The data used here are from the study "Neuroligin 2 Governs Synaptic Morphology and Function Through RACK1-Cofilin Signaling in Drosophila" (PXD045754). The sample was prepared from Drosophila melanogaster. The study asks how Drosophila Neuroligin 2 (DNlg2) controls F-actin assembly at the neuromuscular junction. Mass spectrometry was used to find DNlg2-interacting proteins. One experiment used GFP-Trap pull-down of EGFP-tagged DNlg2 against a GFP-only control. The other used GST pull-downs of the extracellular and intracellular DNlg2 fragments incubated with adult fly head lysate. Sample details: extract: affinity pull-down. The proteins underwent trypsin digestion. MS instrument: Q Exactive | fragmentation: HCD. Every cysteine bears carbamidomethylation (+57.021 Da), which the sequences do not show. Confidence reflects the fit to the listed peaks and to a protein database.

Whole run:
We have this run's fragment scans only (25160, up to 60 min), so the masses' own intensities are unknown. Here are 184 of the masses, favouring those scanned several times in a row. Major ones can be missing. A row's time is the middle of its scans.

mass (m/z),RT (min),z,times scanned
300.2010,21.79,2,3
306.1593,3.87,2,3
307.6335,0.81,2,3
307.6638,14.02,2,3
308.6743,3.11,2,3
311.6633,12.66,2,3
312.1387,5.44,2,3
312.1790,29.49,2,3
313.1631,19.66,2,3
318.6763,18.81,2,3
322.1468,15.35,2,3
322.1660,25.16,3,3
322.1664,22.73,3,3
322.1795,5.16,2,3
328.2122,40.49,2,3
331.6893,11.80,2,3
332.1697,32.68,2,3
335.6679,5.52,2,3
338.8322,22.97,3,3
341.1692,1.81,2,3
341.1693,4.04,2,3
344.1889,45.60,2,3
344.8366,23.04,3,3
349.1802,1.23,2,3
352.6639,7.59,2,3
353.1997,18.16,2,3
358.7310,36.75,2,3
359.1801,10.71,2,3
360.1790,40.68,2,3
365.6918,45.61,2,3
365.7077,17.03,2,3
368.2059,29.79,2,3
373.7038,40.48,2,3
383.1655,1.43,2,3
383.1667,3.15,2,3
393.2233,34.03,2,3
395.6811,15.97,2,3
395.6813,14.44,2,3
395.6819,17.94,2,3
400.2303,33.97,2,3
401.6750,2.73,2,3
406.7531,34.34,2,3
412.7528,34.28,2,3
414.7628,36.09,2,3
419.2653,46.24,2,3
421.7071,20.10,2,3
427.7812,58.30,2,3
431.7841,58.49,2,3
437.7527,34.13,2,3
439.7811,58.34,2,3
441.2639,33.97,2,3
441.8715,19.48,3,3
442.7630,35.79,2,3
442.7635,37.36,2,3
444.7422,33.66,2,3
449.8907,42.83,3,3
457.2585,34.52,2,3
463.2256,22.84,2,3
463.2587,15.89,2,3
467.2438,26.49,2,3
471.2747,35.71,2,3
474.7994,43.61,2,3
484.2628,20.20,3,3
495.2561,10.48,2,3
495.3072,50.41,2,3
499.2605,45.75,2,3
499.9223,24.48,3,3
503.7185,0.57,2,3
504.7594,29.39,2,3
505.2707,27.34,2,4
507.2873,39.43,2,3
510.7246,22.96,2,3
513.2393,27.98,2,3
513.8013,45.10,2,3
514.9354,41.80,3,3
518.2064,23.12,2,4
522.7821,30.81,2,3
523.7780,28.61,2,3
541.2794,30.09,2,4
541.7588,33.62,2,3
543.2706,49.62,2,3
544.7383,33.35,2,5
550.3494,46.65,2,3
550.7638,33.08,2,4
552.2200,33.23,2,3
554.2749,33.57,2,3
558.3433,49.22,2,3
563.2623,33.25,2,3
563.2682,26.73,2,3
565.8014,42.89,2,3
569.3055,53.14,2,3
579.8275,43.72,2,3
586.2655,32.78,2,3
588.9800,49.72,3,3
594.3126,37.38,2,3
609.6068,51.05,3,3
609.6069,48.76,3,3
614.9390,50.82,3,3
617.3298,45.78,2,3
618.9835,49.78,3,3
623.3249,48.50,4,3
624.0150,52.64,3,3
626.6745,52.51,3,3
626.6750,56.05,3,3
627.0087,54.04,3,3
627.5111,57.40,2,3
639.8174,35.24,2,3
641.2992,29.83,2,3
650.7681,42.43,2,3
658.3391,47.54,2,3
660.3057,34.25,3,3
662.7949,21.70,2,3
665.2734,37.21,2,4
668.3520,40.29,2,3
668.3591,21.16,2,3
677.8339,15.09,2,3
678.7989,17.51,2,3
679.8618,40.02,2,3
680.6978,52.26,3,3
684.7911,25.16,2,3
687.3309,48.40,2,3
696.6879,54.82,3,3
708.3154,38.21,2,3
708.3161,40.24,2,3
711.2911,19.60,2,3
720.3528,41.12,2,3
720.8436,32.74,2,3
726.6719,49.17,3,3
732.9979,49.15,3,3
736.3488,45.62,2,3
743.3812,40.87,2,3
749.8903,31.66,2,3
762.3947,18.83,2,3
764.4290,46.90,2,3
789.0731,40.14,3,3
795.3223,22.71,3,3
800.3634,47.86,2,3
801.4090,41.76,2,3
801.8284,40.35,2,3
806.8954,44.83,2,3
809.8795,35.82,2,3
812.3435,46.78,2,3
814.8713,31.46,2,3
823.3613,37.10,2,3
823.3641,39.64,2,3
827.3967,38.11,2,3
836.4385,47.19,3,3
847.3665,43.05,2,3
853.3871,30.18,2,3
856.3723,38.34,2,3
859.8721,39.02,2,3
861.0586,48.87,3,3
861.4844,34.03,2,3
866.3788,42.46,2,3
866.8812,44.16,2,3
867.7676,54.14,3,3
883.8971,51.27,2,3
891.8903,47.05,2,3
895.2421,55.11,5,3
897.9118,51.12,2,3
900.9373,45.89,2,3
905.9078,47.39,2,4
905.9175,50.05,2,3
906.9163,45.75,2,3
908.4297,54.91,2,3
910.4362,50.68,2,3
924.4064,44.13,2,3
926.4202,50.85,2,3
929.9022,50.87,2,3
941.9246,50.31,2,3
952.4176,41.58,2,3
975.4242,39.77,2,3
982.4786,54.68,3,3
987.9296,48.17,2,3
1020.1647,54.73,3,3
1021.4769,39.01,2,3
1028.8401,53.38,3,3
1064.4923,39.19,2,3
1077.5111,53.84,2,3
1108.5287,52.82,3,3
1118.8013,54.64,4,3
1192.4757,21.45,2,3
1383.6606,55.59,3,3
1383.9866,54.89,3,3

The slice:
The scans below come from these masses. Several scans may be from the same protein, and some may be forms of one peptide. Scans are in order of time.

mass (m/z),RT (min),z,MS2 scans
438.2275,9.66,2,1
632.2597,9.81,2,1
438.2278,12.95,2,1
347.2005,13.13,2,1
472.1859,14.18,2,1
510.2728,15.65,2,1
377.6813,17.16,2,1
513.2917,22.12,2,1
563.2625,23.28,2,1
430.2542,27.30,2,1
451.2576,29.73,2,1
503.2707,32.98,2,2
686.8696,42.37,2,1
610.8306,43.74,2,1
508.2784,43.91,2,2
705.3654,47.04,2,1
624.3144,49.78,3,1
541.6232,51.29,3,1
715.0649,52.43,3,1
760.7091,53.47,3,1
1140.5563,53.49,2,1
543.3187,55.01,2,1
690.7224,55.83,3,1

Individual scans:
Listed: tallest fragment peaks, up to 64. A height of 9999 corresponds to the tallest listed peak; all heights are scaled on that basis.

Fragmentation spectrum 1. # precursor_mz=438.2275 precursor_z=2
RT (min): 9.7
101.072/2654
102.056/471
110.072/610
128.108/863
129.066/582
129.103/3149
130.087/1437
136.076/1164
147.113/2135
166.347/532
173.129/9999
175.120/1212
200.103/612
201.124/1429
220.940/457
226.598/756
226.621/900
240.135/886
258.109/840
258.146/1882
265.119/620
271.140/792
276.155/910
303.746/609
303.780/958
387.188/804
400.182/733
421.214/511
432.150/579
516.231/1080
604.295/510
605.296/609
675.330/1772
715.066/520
Rank 1: TVAAQEEK - 55% / SLAAQEEK - 40%
Another sequence also explains some of the peaks.
Source protein: Karst, isoform E (kst, A8JNJ6), if the peptide is right
Fragment ions (best match): 101.072 is imm(Q) | 102.056 is imm(E) | 129.103 is y1-H2O | 130.087 is y1-NH3 | 147.113 is y1 | 173.129 is a2 | 200.103 is int(AQ) | 201.124 is b2 | 258.109 is int(QE) | 258.146 is y2-H2O | 271.140 is int(AAQ) | 276.155 is y2 | 387.188 is y3-H2O | 400.182 is int(AAQE) | 516.231 is y4-NH3 | 604.295 is y5 | 675.330 is y6

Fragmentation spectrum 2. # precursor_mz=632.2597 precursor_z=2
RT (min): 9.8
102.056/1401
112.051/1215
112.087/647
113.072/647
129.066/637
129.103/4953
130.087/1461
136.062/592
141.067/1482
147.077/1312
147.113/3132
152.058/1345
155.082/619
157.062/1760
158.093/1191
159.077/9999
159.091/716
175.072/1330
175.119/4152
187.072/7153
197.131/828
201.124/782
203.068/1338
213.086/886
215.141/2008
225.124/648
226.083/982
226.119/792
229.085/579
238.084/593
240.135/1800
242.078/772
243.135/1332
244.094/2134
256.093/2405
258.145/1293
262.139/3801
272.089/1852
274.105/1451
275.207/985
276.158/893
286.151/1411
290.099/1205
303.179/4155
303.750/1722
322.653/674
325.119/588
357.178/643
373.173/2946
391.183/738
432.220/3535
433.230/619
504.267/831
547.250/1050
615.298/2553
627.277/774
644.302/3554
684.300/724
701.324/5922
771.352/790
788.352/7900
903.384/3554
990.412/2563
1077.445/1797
Rank 1: DASSDSGPDEQR - 99%
Source protein: LD37516p (Dmel\CG11771, Q9VC06)
Fragment ions: 102.056 is imm(E) | 112.087 is imm(R-NH3) | 147.077 is int(SS-CO) | 155.082 is int(GP) | 157.062 is int(SS-H2O) | 158.093 is y1-NH3 | 159.077 is a2 | 175.072 is int(SS) | 175.119 is y1 | 187.072 is b2 | 203.068 is int(SD) | 213.086 is int(PD) | 256.093 is b3-H2O | 272.089 is int(SSD-H2O) | 274.105 is b3 | 286.151 is y2-NH3 | 290.099 is int(SSD) | 303.179 is y2 | 432.220 is y3 | 547.250 is y4 | 627.277 is y5-NH3 | 644.302 is y5 | 684.300 is y6-NH3 | 701.324 is y6 | 788.352 is y7 | 903.384 is y8 | 990.412 is y9 | 1077.445 is y10

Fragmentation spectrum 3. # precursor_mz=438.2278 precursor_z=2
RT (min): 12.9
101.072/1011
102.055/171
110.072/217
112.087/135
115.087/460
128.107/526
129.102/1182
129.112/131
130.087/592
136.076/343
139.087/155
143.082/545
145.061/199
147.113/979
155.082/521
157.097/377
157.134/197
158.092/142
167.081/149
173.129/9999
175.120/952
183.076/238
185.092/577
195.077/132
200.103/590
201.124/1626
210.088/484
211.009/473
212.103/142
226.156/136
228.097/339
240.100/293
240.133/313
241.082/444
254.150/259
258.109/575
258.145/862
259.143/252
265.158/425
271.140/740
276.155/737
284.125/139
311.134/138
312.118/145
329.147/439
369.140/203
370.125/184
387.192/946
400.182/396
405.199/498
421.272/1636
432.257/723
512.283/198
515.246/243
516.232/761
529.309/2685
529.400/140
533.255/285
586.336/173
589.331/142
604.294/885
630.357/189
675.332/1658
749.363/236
Rank 1: TVAAQEEK - 60% / SLAAQEEK - 35%
Another sequence also explains some of the peaks.
Source protein: Karst, isoform E (kst, A8JNJ6), if the peptide is right
Fragment ions (best match): 101.072 is imm(Q) | 102.055 is imm(E) | 115.087 is int(AA-CO) | 129.102 is y1-H2O | 130.087 is y1-NH3 | 143.082 is int(AA) | 147.113 is y1 | 173.129 is a2 | 200.103 is int(AQ) | 201.124 is b2 | 240.100 is int(QE-H2O) | 254.150 is b3-H2O | 258.109 is int(QE) | 258.145 is y2-H2O | 271.140 is int(AAQ) | 276.155 is y2 | 311.134 is int(AQE-H2O) | 329.147 is int(AQE) | 400.182 is int(AAQE) | 405.199 is y3 | 515.246 is y4-H2O | 516.232 is y4-NH3 | 533.255 is y4 | 604.294 is y5 | 675.332 is y6

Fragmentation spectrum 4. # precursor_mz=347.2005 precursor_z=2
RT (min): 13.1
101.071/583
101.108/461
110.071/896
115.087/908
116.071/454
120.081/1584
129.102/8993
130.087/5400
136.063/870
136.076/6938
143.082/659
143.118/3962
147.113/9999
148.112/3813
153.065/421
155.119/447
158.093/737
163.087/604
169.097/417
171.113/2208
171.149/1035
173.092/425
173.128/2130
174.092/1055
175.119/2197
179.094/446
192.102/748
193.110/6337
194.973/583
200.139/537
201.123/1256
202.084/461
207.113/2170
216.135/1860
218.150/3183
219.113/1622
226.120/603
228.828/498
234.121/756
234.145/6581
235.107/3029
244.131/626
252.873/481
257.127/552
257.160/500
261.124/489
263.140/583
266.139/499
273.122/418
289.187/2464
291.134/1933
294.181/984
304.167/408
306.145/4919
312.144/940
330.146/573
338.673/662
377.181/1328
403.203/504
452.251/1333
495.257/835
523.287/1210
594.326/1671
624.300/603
Rank 1: VAAYAAK - 99%
Source protein: Probable elongation factor 1-beta (eEF1beta, O96827)
Fragment ions: 101.108 is imm(K) | 129.102 is y1-H2O | 130.087 is y1-NH3 | 136.076 is imm(Y) | 143.118 is a2 | 147.113 is y1 | 171.113 is b2 | 200.139 is y2-H2O | 201.123 is y2-NH3 | 218.150 is y2 | 289.187 is y3 | 306.145 is int(AAY) | 377.181 is int(AAYA) | 452.251 is y4 | 523.287 is y5 | 594.326 is y6

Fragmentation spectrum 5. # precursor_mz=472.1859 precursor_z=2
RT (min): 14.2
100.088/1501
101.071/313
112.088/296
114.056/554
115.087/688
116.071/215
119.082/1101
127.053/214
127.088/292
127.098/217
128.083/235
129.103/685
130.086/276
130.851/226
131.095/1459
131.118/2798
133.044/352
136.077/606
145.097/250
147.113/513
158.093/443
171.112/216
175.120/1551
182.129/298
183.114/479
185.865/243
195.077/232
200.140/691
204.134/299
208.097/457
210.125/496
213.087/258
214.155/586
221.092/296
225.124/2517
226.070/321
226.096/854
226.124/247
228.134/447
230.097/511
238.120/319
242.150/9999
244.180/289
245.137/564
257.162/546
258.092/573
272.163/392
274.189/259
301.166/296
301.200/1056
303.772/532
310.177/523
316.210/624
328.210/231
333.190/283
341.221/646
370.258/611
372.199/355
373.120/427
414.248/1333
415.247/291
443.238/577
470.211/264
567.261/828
Rank 1: TCDPCYK - 90%
Source protein: LD41958p (Wdfy2, Q9VKW1)
Fragment ions: 129.103 is y1-H2O | 130.086 is y1-NH3 | 133.044 is imm(C(cam)) | 136.077 is imm(Y) | 147.113 is y1 | 310.177 is y2 | 470.211 is y3 | 567.261 is y4

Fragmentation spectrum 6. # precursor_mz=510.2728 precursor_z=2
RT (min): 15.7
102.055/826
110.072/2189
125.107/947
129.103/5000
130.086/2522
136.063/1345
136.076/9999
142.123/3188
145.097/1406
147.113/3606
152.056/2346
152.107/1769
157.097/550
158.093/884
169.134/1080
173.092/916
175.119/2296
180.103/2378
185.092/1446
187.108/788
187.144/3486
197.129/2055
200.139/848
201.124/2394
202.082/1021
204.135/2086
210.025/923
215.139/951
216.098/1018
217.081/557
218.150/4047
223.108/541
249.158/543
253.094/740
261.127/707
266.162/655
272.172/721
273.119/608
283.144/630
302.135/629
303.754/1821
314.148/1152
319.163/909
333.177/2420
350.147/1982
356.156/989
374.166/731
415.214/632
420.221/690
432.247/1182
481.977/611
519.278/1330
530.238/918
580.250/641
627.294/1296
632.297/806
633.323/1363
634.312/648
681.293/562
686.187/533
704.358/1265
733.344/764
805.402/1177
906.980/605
Rank 1: LTTANSVDAK - 99%
Source protein: 1-phosphatidylinositol 4,5-bisphosphate phosphodiesterase classes I and II (Plc21C, P25455)
Fragment ions: 129.103 is y1-H2O | 130.086 is y1-NH3 | 147.113 is y1 | 187.144 is a2 | 197.129 is b2-H2O | 200.139 is y2-H2O | 201.124 is y2-NH3 | 215.139 is b2 | 218.150 is y2 | 273.119 is int(ANS) | 302.135 is int(SVD) | 333.177 is y3 | 374.166 is int(TANS) | 415.214 is y4-NH3 | 432.247 is y4 | 519.278 is y5 | 633.323 is y6 | 704.358 is y7 | 805.402 is y8

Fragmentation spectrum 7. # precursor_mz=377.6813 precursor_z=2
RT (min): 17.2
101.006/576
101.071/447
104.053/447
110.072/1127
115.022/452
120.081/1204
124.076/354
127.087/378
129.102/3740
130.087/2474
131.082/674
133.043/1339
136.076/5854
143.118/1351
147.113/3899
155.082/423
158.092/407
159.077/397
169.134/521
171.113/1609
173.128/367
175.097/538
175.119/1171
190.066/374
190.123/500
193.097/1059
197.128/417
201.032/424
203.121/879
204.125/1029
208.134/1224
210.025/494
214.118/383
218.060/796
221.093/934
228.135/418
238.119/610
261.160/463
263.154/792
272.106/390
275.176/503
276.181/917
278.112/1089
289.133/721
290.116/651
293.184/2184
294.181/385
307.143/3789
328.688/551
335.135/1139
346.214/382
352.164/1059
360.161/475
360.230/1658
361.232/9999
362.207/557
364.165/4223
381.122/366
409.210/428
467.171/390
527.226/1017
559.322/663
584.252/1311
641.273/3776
Rank 1: LGGYGCK - 99%
Source protein: lysozyme (l(2)k04810, Q7JYZ0)
Fragment ions: 129.102 is y1-H2O | 130.087 is y1-NH3 | 133.043 is imm(C(cam)) | 136.076 is imm(Y) | 143.118 is a2 | 147.113 is y1 | 171.113 is b2 | 228.135 is b3 | 278.112 is int(GGY) | 289.133 is y2-H2O | 290.116 is y2-NH3 | 307.143 is y2 | 335.135 is int(GGYG) | 364.165 is y3 | 381.122 is int(YGC) | 527.226 is y4 | 584.252 is y5 | 641.273 is y6

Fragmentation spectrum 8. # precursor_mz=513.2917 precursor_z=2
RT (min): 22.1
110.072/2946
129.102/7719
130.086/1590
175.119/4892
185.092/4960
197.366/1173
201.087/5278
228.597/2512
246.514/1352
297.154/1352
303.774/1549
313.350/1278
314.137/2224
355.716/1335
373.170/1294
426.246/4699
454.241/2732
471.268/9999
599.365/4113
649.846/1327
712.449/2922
Rank 1: (ac)-AAEIKPAQR - 99%
Source protein: LD41958p (Wdfy2, Q9VKW1)
Fragment ions: 175.119 is y1 | 185.092 is b2 | 201.087 is int(AE) | 297.154 is int(PAQ) | 314.137 is b3 | 454.241 is y4-NH3 | 471.268 is y4 | 599.365 is y5 | 712.449 is y6

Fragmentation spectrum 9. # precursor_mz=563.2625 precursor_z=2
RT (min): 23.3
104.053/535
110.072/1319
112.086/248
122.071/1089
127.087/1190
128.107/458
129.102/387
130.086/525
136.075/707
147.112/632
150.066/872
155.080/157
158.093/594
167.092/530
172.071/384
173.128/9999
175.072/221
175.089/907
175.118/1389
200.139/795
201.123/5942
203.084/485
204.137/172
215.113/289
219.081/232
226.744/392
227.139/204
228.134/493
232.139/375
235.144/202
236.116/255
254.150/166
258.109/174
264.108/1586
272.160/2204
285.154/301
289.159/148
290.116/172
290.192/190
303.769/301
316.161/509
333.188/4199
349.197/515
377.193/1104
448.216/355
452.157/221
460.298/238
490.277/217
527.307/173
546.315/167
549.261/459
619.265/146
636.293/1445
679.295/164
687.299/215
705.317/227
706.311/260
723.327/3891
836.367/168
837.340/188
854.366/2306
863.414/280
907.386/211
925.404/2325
Rank 1: SLAMSSTDTGR - 99%
Source protein: Karst, isoform E (kst, A8JNJ6)
Fragment ions: 104.053 is imm(M) | 112.086 is imm(R-NH3) | 158.093 is y1-NH3 | 173.128 is a2 | 175.072 is int(SS) | 175.089 is int(AM-CO) | 175.118 is y1 | 201.123 is b2 | 203.084 is int(AM) | 215.113 is y2-NH3 | 219.081 is int(MS) | 232.139 is y2 | 254.150 is b3-H2O | 272.160 is b3 | 290.116 is int(AMS) | 316.161 is y3-NH3 | 333.188 is y3 | 448.216 is y4 | 549.261 is y5 | 619.265 is y6-NH3 | 636.293 is y6 | 705.317 is y7-H2O | 723.327 is y7 | 837.340 is y8-NH3 | 854.366 is y8 | 907.386 is y9-H2O | 925.404 is y9

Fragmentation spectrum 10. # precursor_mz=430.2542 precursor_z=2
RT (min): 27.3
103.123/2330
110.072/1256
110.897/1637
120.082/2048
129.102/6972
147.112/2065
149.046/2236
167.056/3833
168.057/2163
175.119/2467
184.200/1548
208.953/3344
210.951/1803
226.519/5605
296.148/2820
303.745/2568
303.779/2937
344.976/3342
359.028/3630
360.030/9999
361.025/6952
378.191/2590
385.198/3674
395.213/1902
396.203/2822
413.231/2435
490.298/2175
Rank 1: none found

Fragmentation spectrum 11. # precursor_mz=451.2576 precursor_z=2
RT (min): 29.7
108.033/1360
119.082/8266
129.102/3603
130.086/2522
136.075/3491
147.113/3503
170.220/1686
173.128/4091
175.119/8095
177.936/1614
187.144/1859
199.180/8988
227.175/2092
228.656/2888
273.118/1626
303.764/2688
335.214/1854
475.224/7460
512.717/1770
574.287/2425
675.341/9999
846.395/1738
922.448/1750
Rank 1: LLTVGQDR - 85% / another sequence or form - 15%
Source protein: LD41958p (Wdfy2, Q9VKW1)
Fragment ions: 175.119 is y1 | 199.180 is a2 | 227.175 is b2 | 273.118 is y2-NH3 | 475.224 is y4 | 574.287 is y5 | 675.341 is y6

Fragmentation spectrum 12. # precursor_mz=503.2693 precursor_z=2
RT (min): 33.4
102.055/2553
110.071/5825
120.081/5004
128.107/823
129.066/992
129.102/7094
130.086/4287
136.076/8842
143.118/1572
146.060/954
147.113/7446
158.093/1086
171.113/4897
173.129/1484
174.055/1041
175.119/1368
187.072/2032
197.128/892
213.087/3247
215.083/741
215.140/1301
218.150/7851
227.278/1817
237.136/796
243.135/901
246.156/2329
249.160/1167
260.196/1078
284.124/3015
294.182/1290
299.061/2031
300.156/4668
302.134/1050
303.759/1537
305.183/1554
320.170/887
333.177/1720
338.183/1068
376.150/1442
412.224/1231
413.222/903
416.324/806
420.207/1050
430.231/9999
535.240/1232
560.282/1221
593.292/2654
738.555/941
Rank 1: LGEIYPDAK - 90%
Source protein: Karst, isoform E (kst, A8JNJ6)
Fragment ions: 102.055 is imm(E) | 129.102 is y1-H2O | 130.086 is y1-NH3 | 136.076 is imm(Y) | 143.118 is a2 | 147.113 is y1 | 171.113 is b2 | 187.072 is int(GE) | 213.087 is int(PD) | 215.140 is int(EI-CO) | 218.150 is y2 | 243.135 is int(EI) | 284.124 is int(PDA) | 300.156 is b3 | 333.177 is y3 | 376.150 is int(YPD) | 430.231 is y4 | 593.292 is y5

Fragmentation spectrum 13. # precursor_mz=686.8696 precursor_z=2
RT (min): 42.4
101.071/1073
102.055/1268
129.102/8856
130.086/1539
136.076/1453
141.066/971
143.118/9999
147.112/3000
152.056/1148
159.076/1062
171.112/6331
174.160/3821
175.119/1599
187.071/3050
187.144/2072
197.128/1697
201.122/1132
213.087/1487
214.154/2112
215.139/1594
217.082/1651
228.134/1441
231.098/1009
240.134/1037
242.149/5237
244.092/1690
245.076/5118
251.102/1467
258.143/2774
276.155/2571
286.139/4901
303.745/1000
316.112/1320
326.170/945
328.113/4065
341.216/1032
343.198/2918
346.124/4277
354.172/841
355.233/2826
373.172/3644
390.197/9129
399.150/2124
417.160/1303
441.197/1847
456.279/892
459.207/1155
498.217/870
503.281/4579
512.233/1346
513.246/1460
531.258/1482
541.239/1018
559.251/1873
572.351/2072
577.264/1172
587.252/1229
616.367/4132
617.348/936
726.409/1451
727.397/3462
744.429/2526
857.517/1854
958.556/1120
Rank 1: VADETIQLINEK - 99%
Source protein: Karst, isoform E (kst, A8JNJ6)
Fragment ions: 101.071 is imm(Q) | 102.055 is imm(E) | 129.102 is y1-H2O | 130.086 is y1-NH3 | 143.118 is a2 | 147.112 is y1 | 159.076 is int(AD-CO) | 171.112 is b2 | 187.071 is int(AD) | 187.144 is int(TI-CO) | 197.128 is int(TI-H2O) | 213.087 is int(ET-H2O) | 214.154 is int(IQ-CO) | 215.139 is int(TI) | 217.082 is int(DE-CO) | 228.134 is int(IN) | 231.098 is int(ET) | 242.149 is int(IQ) | 244.092 is int(NE) | 245.076 is int(DE) | 258.143 is a3 | 276.155 is y2 | 286.139 is b3 | 316.112 is int(ADE) | 328.113 is int(DET-H2O) | 341.216 is int(LIN) | 343.198 is int(TIQ) | 346.124 is int(DET) | 355.233 is int(IQL) | 373.172 is y3-NH3 | 390.197 is y3 | 417.160 is int(ADET) | 456.279 is int(TIQL) | 459.207 is int(DETI) | 498.217 is b5-H2O | 503.281 is y4 | 616.367 is y5 | 726.409 is y6-H2O | 727.397 is y6-NH3 | 744.429 is y6 | 857.517 is y7 | 958.556 is y8

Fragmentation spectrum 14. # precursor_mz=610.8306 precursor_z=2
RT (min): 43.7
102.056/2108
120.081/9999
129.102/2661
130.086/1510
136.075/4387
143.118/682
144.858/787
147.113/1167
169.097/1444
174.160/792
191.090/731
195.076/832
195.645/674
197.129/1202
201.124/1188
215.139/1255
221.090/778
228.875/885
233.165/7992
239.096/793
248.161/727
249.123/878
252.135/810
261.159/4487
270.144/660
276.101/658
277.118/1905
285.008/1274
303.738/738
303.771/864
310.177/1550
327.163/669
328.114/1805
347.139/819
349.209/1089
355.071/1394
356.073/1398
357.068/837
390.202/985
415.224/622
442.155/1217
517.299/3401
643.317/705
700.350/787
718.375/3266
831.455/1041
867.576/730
Rank 1: LFEIGGSPATTK - 99%
Source protein: Serine/threonine-protein phosphatase 2B catalytic subunit 3 (CanA-14F, Q9VXF1)
Fragment ions: 102.056 is imm(E) | 120.081 is imm(F) | 129.102 is y1-H2O | 130.086 is y1-NH3 | 147.113 is y1 | 169.097 is int(PA) | 233.165 is a2 | 248.161 is y2 | 249.123 is int(FE-CO) | 252.135 is int(PAT-H2O) | 261.159 is b2 | 270.144 is int(PAT) | 277.118 is int(FE) | 349.209 is y3 | 390.202 is b3 | 517.299 is y5 | 718.375 is y8 | 831.455 is y9

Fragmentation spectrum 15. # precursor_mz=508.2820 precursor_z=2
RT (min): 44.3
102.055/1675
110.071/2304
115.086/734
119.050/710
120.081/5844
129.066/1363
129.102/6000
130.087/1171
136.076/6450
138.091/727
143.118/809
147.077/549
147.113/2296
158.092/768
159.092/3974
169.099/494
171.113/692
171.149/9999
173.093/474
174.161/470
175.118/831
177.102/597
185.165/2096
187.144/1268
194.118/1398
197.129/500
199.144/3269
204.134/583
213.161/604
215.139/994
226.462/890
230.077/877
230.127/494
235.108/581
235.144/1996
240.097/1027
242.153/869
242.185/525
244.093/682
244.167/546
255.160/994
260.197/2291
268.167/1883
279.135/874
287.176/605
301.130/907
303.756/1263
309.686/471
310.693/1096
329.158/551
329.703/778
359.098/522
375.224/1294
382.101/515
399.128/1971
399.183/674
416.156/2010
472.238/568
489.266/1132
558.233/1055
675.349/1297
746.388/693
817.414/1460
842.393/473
Rank 1: VVAAWNDLK - 99%
Source protein: Karst, isoform E (kst, A8JNJ6)
Fragment ions: 129.102 is y1-H2O | 130.087 is y1-NH3 | 147.113 is y1 | 159.092 is imm(W) | 171.149 is a2 | 199.144 is b2 | 242.185 is a3 | 260.197 is y2 | 329.158 is int(AAW) | 375.224 is y3 | 416.156 is int(WND) | 472.238 is y4-NH3 | 489.266 is y4 | 675.349 is y5 | 746.388 is y6 | 817.414 is y7

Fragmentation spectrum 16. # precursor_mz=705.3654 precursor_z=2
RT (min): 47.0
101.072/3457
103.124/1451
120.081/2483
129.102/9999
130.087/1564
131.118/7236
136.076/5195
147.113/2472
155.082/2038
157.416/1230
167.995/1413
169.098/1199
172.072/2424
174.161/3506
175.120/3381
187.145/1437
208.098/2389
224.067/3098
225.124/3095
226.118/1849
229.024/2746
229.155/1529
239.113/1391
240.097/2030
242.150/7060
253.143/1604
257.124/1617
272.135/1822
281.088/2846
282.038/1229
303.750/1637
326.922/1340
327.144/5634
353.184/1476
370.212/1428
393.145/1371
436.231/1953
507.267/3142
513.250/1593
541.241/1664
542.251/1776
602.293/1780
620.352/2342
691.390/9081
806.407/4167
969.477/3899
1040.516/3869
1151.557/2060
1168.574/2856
Rank 1: LQQAYDALAFNR - 99%
Source protein: Karst, isoform E (kst, A8JNJ6)
Fragment ions: 101.072 is imm(Q) | 120.081 is imm(F) | 136.076 is imm(Y) | 175.120 is y1 | 225.124 is b2-NH3 | 242.150 is b2 | 257.124 is int(QQ) | 272.135 is y2-NH3 | 353.184 is b3-NH3 | 370.212 is b3 | 436.231 is y3 | 507.267 is y4 | 620.352 is y5 | 691.390 is y6 | 806.407 is y7 | 969.477 is y8 | 1040.516 is y9 | 1151.557 is y10-NH3 | 1168.574 is y10

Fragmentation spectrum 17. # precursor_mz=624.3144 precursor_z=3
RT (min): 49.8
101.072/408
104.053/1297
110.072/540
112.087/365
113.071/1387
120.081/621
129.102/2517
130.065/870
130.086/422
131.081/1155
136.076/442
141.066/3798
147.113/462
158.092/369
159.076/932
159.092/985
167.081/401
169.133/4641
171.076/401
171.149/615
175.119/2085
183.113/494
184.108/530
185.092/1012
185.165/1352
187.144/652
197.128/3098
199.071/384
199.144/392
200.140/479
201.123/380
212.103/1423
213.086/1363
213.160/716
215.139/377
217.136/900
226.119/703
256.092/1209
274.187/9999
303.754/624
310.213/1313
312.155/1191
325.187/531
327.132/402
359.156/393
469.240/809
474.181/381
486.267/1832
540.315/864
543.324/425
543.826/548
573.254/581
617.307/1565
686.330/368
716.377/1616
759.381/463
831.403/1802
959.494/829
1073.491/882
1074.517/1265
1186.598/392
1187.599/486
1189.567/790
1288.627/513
Rank 1: GTDPVLVDDKDVMPDVR - 99%
Source protein: Glucose-6-phosphate isomerase (Pgi, P52029)
Fragment ions: 104.053 is imm(M) | 112.087 is imm(R-NH3) | 131.081 is a2 | 141.066 is b2-H2O | 158.092 is y1-NH3 | 159.076 is b2 | 169.133 is int(PV-CO) | 175.119 is y1 | 185.092 is int(DP-CO) | 185.165 is int(VL-CO) | 197.128 is int(PV) | 213.086 is int(DP) | 213.160 is int(VL) | 256.092 is b3-H2O | 274.187 is y2 | 310.213 is int(PVL) | 312.155 is int(DPV) | 359.156 is int(DDK) | 469.240 is y4-NH3 | 474.181 is int(DDKD) | 486.267 is y4 | 617.307 is y5 | 716.377 is y6 | 831.403 is y7 | 959.494 is y8 | 1074.517 is y9 | 1288.627 is y11

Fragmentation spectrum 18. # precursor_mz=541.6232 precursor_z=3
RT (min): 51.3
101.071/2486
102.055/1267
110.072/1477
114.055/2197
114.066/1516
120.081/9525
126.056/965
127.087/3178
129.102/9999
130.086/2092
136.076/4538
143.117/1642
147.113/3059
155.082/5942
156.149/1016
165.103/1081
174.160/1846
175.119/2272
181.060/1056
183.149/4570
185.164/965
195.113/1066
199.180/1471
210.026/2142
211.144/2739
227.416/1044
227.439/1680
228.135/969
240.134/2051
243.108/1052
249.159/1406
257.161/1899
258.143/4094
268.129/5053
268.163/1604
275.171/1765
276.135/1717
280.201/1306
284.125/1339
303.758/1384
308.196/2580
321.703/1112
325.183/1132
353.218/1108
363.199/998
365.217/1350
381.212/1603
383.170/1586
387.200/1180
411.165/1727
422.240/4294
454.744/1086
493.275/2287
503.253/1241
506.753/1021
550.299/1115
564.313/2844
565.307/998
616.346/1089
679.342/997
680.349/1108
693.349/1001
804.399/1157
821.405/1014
Rank 1: (ac)-AGPLPPLNQEAAFQK - 99%
Source protein: Glucose-6-phosphate isomerase (Pgi, P52029)
Fragment ions: 101.071 is imm(Q) | 102.055 is imm(E) | 114.055 is b1 | 120.081 is imm(F) | 129.102 is y1-H2O | 130.086 is y1-NH3 | 147.113 is y1 | 240.134 is a3 | 257.161 is y2-H2O | 258.143 is y2-NH3 | 268.129 is b3 | 268.163 is int(GPL) | 275.171 is y2 | 308.196 is int(PLP) | 353.218 is a4 | 363.199 is b4-H2O | 365.217 is int(GPLP) | 381.212 is b4 | 422.240 is y3 | 493.275 is y4 | 550.299 is int(PPLNQ) | 564.313 is y5 | 679.342 is int(PPLNQE) | 693.349 is y6 | 821.405 is y7

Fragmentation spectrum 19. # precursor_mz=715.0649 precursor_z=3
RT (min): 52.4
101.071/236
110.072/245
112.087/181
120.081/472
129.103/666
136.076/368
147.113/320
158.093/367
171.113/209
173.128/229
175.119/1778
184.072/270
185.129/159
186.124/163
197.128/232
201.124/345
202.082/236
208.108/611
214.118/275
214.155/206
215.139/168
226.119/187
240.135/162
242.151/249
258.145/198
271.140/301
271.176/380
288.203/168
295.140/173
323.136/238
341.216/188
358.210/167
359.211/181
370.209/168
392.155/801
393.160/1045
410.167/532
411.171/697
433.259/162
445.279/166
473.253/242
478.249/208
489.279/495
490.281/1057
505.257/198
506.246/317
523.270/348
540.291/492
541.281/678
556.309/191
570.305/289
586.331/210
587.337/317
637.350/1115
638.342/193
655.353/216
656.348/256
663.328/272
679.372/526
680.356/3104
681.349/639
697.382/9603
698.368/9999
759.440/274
Rank 1: QLVAGSQDLGTSLLSVQGLQK via the M+1 peak - 65% / another sequence or form - 35%
Source protein: Karst, isoform E (kst, A8JNJ6), if the peptide is right
Fragment ions: 101.071 is a1 | 129.103 is y1-H2O | 147.113 is y1 | 214.155 is a2 | 242.151 is b2 | 258.145 is y2-NH3 | 341.216 is b3 | 445.279 is y4 | 556.309 is b6 | 587.337 is y11²⁺ | 759.440 is y7

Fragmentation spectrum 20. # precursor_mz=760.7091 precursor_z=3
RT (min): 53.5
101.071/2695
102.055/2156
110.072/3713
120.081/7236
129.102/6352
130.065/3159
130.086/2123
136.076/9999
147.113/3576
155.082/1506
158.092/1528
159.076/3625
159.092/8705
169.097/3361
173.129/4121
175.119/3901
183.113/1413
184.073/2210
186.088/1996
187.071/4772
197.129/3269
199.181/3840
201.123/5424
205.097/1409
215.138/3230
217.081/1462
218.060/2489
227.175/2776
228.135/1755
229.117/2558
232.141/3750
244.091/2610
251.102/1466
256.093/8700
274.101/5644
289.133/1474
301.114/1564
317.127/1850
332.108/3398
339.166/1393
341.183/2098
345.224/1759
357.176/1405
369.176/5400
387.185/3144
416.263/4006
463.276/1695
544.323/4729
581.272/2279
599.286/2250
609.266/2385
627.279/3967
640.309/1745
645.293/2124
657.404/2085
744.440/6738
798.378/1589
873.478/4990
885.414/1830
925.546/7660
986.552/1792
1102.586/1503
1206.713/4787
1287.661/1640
Rank 1: DASLISEDYGQDLESIQALGR - 90%
Source protein: Karst, isoform E (kst, A8JNJ6)
Fragment ions: 101.071 is imm(Q) | 102.055 is imm(E) | 136.076 is imm(Y) | 158.092 is y1-NH3 | 159.076 is a2 | 175.119 is y1 | 187.071 is b2 | 232.141 is y2 | 256.093 is b3-H2O | 274.101 is b3 | 301.114 is int(GQD) | 332.108 is int(SED) | 345.224 is y3 | 357.176 is int(QDL) | 369.176 is b4-H2O | 387.185 is b4 | 416.263 is y4 | 544.323 is y5 | 657.404 is y6 | 744.440 is y7 | 873.478 is y8 | 986.552 is y9

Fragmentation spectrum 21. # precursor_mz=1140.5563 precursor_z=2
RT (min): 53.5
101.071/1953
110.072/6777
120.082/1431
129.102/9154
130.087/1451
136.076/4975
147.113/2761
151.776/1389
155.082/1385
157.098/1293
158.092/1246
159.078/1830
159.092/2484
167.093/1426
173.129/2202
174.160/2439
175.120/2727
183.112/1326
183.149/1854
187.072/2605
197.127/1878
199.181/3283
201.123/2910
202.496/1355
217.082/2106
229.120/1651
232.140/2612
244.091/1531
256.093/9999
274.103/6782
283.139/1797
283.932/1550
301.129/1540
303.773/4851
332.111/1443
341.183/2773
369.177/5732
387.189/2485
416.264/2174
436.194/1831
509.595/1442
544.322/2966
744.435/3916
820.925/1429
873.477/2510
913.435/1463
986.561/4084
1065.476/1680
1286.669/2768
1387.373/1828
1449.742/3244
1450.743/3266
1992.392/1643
The same neutral mass as scan 20, at another charge and at about the same time. Recurring here: that scan's b4, y1, y2, y4, y5, y7, y8 and y9.
Rank 1: DASLISEDYGQDLESIQALGR - 99%
Source protein: Karst, isoform E (kst, A8JNJ6)
Fragment ions: 101.071 is imm(Q) | 136.076 is imm(Y) | 158.092 is y1-NH3 | 159.078 is a2 | 173.129 is int(SL-CO) | 175.120 is y1 | 183.112 is int(SL-H2O) | 187.072 is b2 | 201.123 is int(SL) | 217.082 is int(SE) | 229.120 is int(DL) | 232.140 is y2 | 244.091 is int(QD) | 256.093 is b3-H2O | 274.103 is b3 | 332.111 is int(SED) | 369.177 is b4-H2O | 387.189 is b4 | 416.264 is y4 | 544.322 is y5 | 744.435 is y7 | 873.477 is y8 | 986.561 is y9 | 1286.669 is y12 | 1449.742 is y13 | 1450.743 is y13 M+1

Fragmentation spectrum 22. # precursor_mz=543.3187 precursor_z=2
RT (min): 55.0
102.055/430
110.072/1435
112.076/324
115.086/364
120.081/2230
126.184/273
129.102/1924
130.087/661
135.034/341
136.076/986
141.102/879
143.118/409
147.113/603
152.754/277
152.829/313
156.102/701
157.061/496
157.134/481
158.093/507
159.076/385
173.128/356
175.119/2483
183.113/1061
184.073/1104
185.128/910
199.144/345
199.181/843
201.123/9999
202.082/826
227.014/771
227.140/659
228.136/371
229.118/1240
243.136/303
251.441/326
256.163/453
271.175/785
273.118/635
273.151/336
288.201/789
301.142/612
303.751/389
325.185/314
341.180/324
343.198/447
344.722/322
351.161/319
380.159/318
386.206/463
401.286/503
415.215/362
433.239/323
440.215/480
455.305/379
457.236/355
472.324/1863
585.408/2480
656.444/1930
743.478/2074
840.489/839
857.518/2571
Rank 1: DLNSALALLR - 99%
Source protein: Karst, isoform E (kst, A8JNJ6)
Fragment ions: 157.134 is int(AL-CO) | 158.093 is y1-NH3 | 159.076 is int(SA) | 175.119 is y1 | 184.073 is int(NS-H2O) | 185.128 is int(AL) | 201.123 is a2 | 202.082 is int(NS) | 228.136 is int(LN) | 229.118 is b2 | 256.163 is int(ALA) | 271.175 is y2-NH3 | 273.118 is int(NSA) | 288.201 is y2 | 343.198 is int(SALA) | 386.206 is int(LNSA) | 401.286 is y3 | 472.324 is y4 | 585.408 is y5 | 656.444 is y6 | 743.478 is y7 | 840.489 is y8-NH3 | 857.518 is y8

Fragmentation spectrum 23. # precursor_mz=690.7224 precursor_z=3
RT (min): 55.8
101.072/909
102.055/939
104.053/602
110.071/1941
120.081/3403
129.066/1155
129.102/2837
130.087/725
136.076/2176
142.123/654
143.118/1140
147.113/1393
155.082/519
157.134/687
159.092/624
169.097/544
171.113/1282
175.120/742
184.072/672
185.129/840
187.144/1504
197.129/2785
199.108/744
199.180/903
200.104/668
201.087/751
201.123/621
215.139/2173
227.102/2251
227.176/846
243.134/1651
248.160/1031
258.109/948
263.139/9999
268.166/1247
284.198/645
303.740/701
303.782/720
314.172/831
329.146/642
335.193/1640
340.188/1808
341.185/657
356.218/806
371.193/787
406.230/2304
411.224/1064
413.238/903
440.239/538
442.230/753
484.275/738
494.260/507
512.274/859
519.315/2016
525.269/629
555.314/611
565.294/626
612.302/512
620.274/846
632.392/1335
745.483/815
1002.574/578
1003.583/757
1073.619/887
Rank 1: ITAPELANSVAGAELLLASTK via the M+1 peak - 98%
Source protein: Karst, isoform E (kst, A8JNJ6)
Fragment ions: 102.055 is imm(E) | 129.102 is y1-H2O | 130.087 is y1-NH3 | 147.113 is y1 | 159.092 is y3-H2O²⁺ | 187.144 is a2 | 197.129 is b2-H2O | 200.104 is int(AGA) | 215.139 is b2 | 248.160 is y2 | 258.109 is int(GAE) | 268.166 is b3-H2O | 314.172 is int(ELA) | 329.146 is int(AGAE) | 335.193 is y3 | 340.188 is int(PEL) | 356.218 is int(ELL) | 371.193 is int(GAEL) | 406.230 is y4 | 411.224 is int(APEL) | 484.275 is a5 | 494.260 is b5-H2O | 512.274 is b5 | 519.315 is y5 | 525.269 is int(PELAN) | 612.302 is int(PELANS) | 632.392 is y6 | 745.483 is y7 | 1002.574 is y10 | 1003.583 is y10 M+1 | 1073.619 is y11

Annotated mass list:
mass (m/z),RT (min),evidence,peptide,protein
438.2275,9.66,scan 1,TVAAQEEK (uncertain),"kst, if the peptide is right"
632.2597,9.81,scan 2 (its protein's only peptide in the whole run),DASSDSGPDEQR,LD37516p (Q9VC06) (rests on one peptide)
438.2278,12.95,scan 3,TVAAQEEK (uncertain),"kst, if the peptide is right"
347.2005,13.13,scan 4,VAAYAAK,eEF1beta
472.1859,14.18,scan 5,TCDPCYK,Wdfy2
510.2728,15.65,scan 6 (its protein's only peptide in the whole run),LTTANSVDAK,Plc21C (rests on one peptide)
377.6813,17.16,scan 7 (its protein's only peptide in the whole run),LGGYGCK,lysozyme (Q7JYZ0) (rests on one peptide)
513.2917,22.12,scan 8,(ac)-AAEIKPAQR,Wdfy2
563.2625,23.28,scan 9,SLAMSSTDTGR,kst
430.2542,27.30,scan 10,unknown,-
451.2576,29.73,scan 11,LLTVGQDR,Wdfy2
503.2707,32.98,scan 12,LGEIYPDAK,kst
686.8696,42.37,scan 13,VADETIQLINEK,kst
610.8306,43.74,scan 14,LFEIGGSPATTK,CanA-14F
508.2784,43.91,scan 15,VVAAWNDLK,kst
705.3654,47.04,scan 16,LQQAYDALAFNR,kst
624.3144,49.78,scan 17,GTDPVLVDDKDVMPDVR,Pgi
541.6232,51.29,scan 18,(ac)-AGPLPPLNQEAAFQK,Pgi
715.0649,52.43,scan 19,QLVAGSQDLGTSLLSVQGLQK via the M+1 peak (uncertain),"kst, if the peptide is right"
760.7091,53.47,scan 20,DASLISEDYGQDLESIQALGR,kst
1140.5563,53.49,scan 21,DASLISEDYGQDLESIQALGR,kst
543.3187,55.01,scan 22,DLNSALALLR,kst
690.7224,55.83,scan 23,ITAPELANSVAGAELLLASTK via the M+1 peak,kst

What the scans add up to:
- Scans 5, 8 and 11: 3 peptides of LD41958p (Wdfy2, Q9VKW1). These scans cover residues 2-10, 351-357 and 389-396 of its 408 residues.
- Scans 9, 12, 13, 15, 16, 20, 21, 22 and 23: 8 peptides of Karst, isoform E (kst, A8JNJ6). These scans cover residues 2006-2015, 2059-2067, 2531-2541, 2930-2941, 3366-3398, 3424-3432 and 3487-3507 of its 4337 residues. Scans 1, 3 and 19 may belong here too.
- Scans 17 and 18: 2 peptides of Glucose-6-phosphate isomerase (Pgi, P52029). These scans cover residues 2-16 and 112-128 of its 558 residues.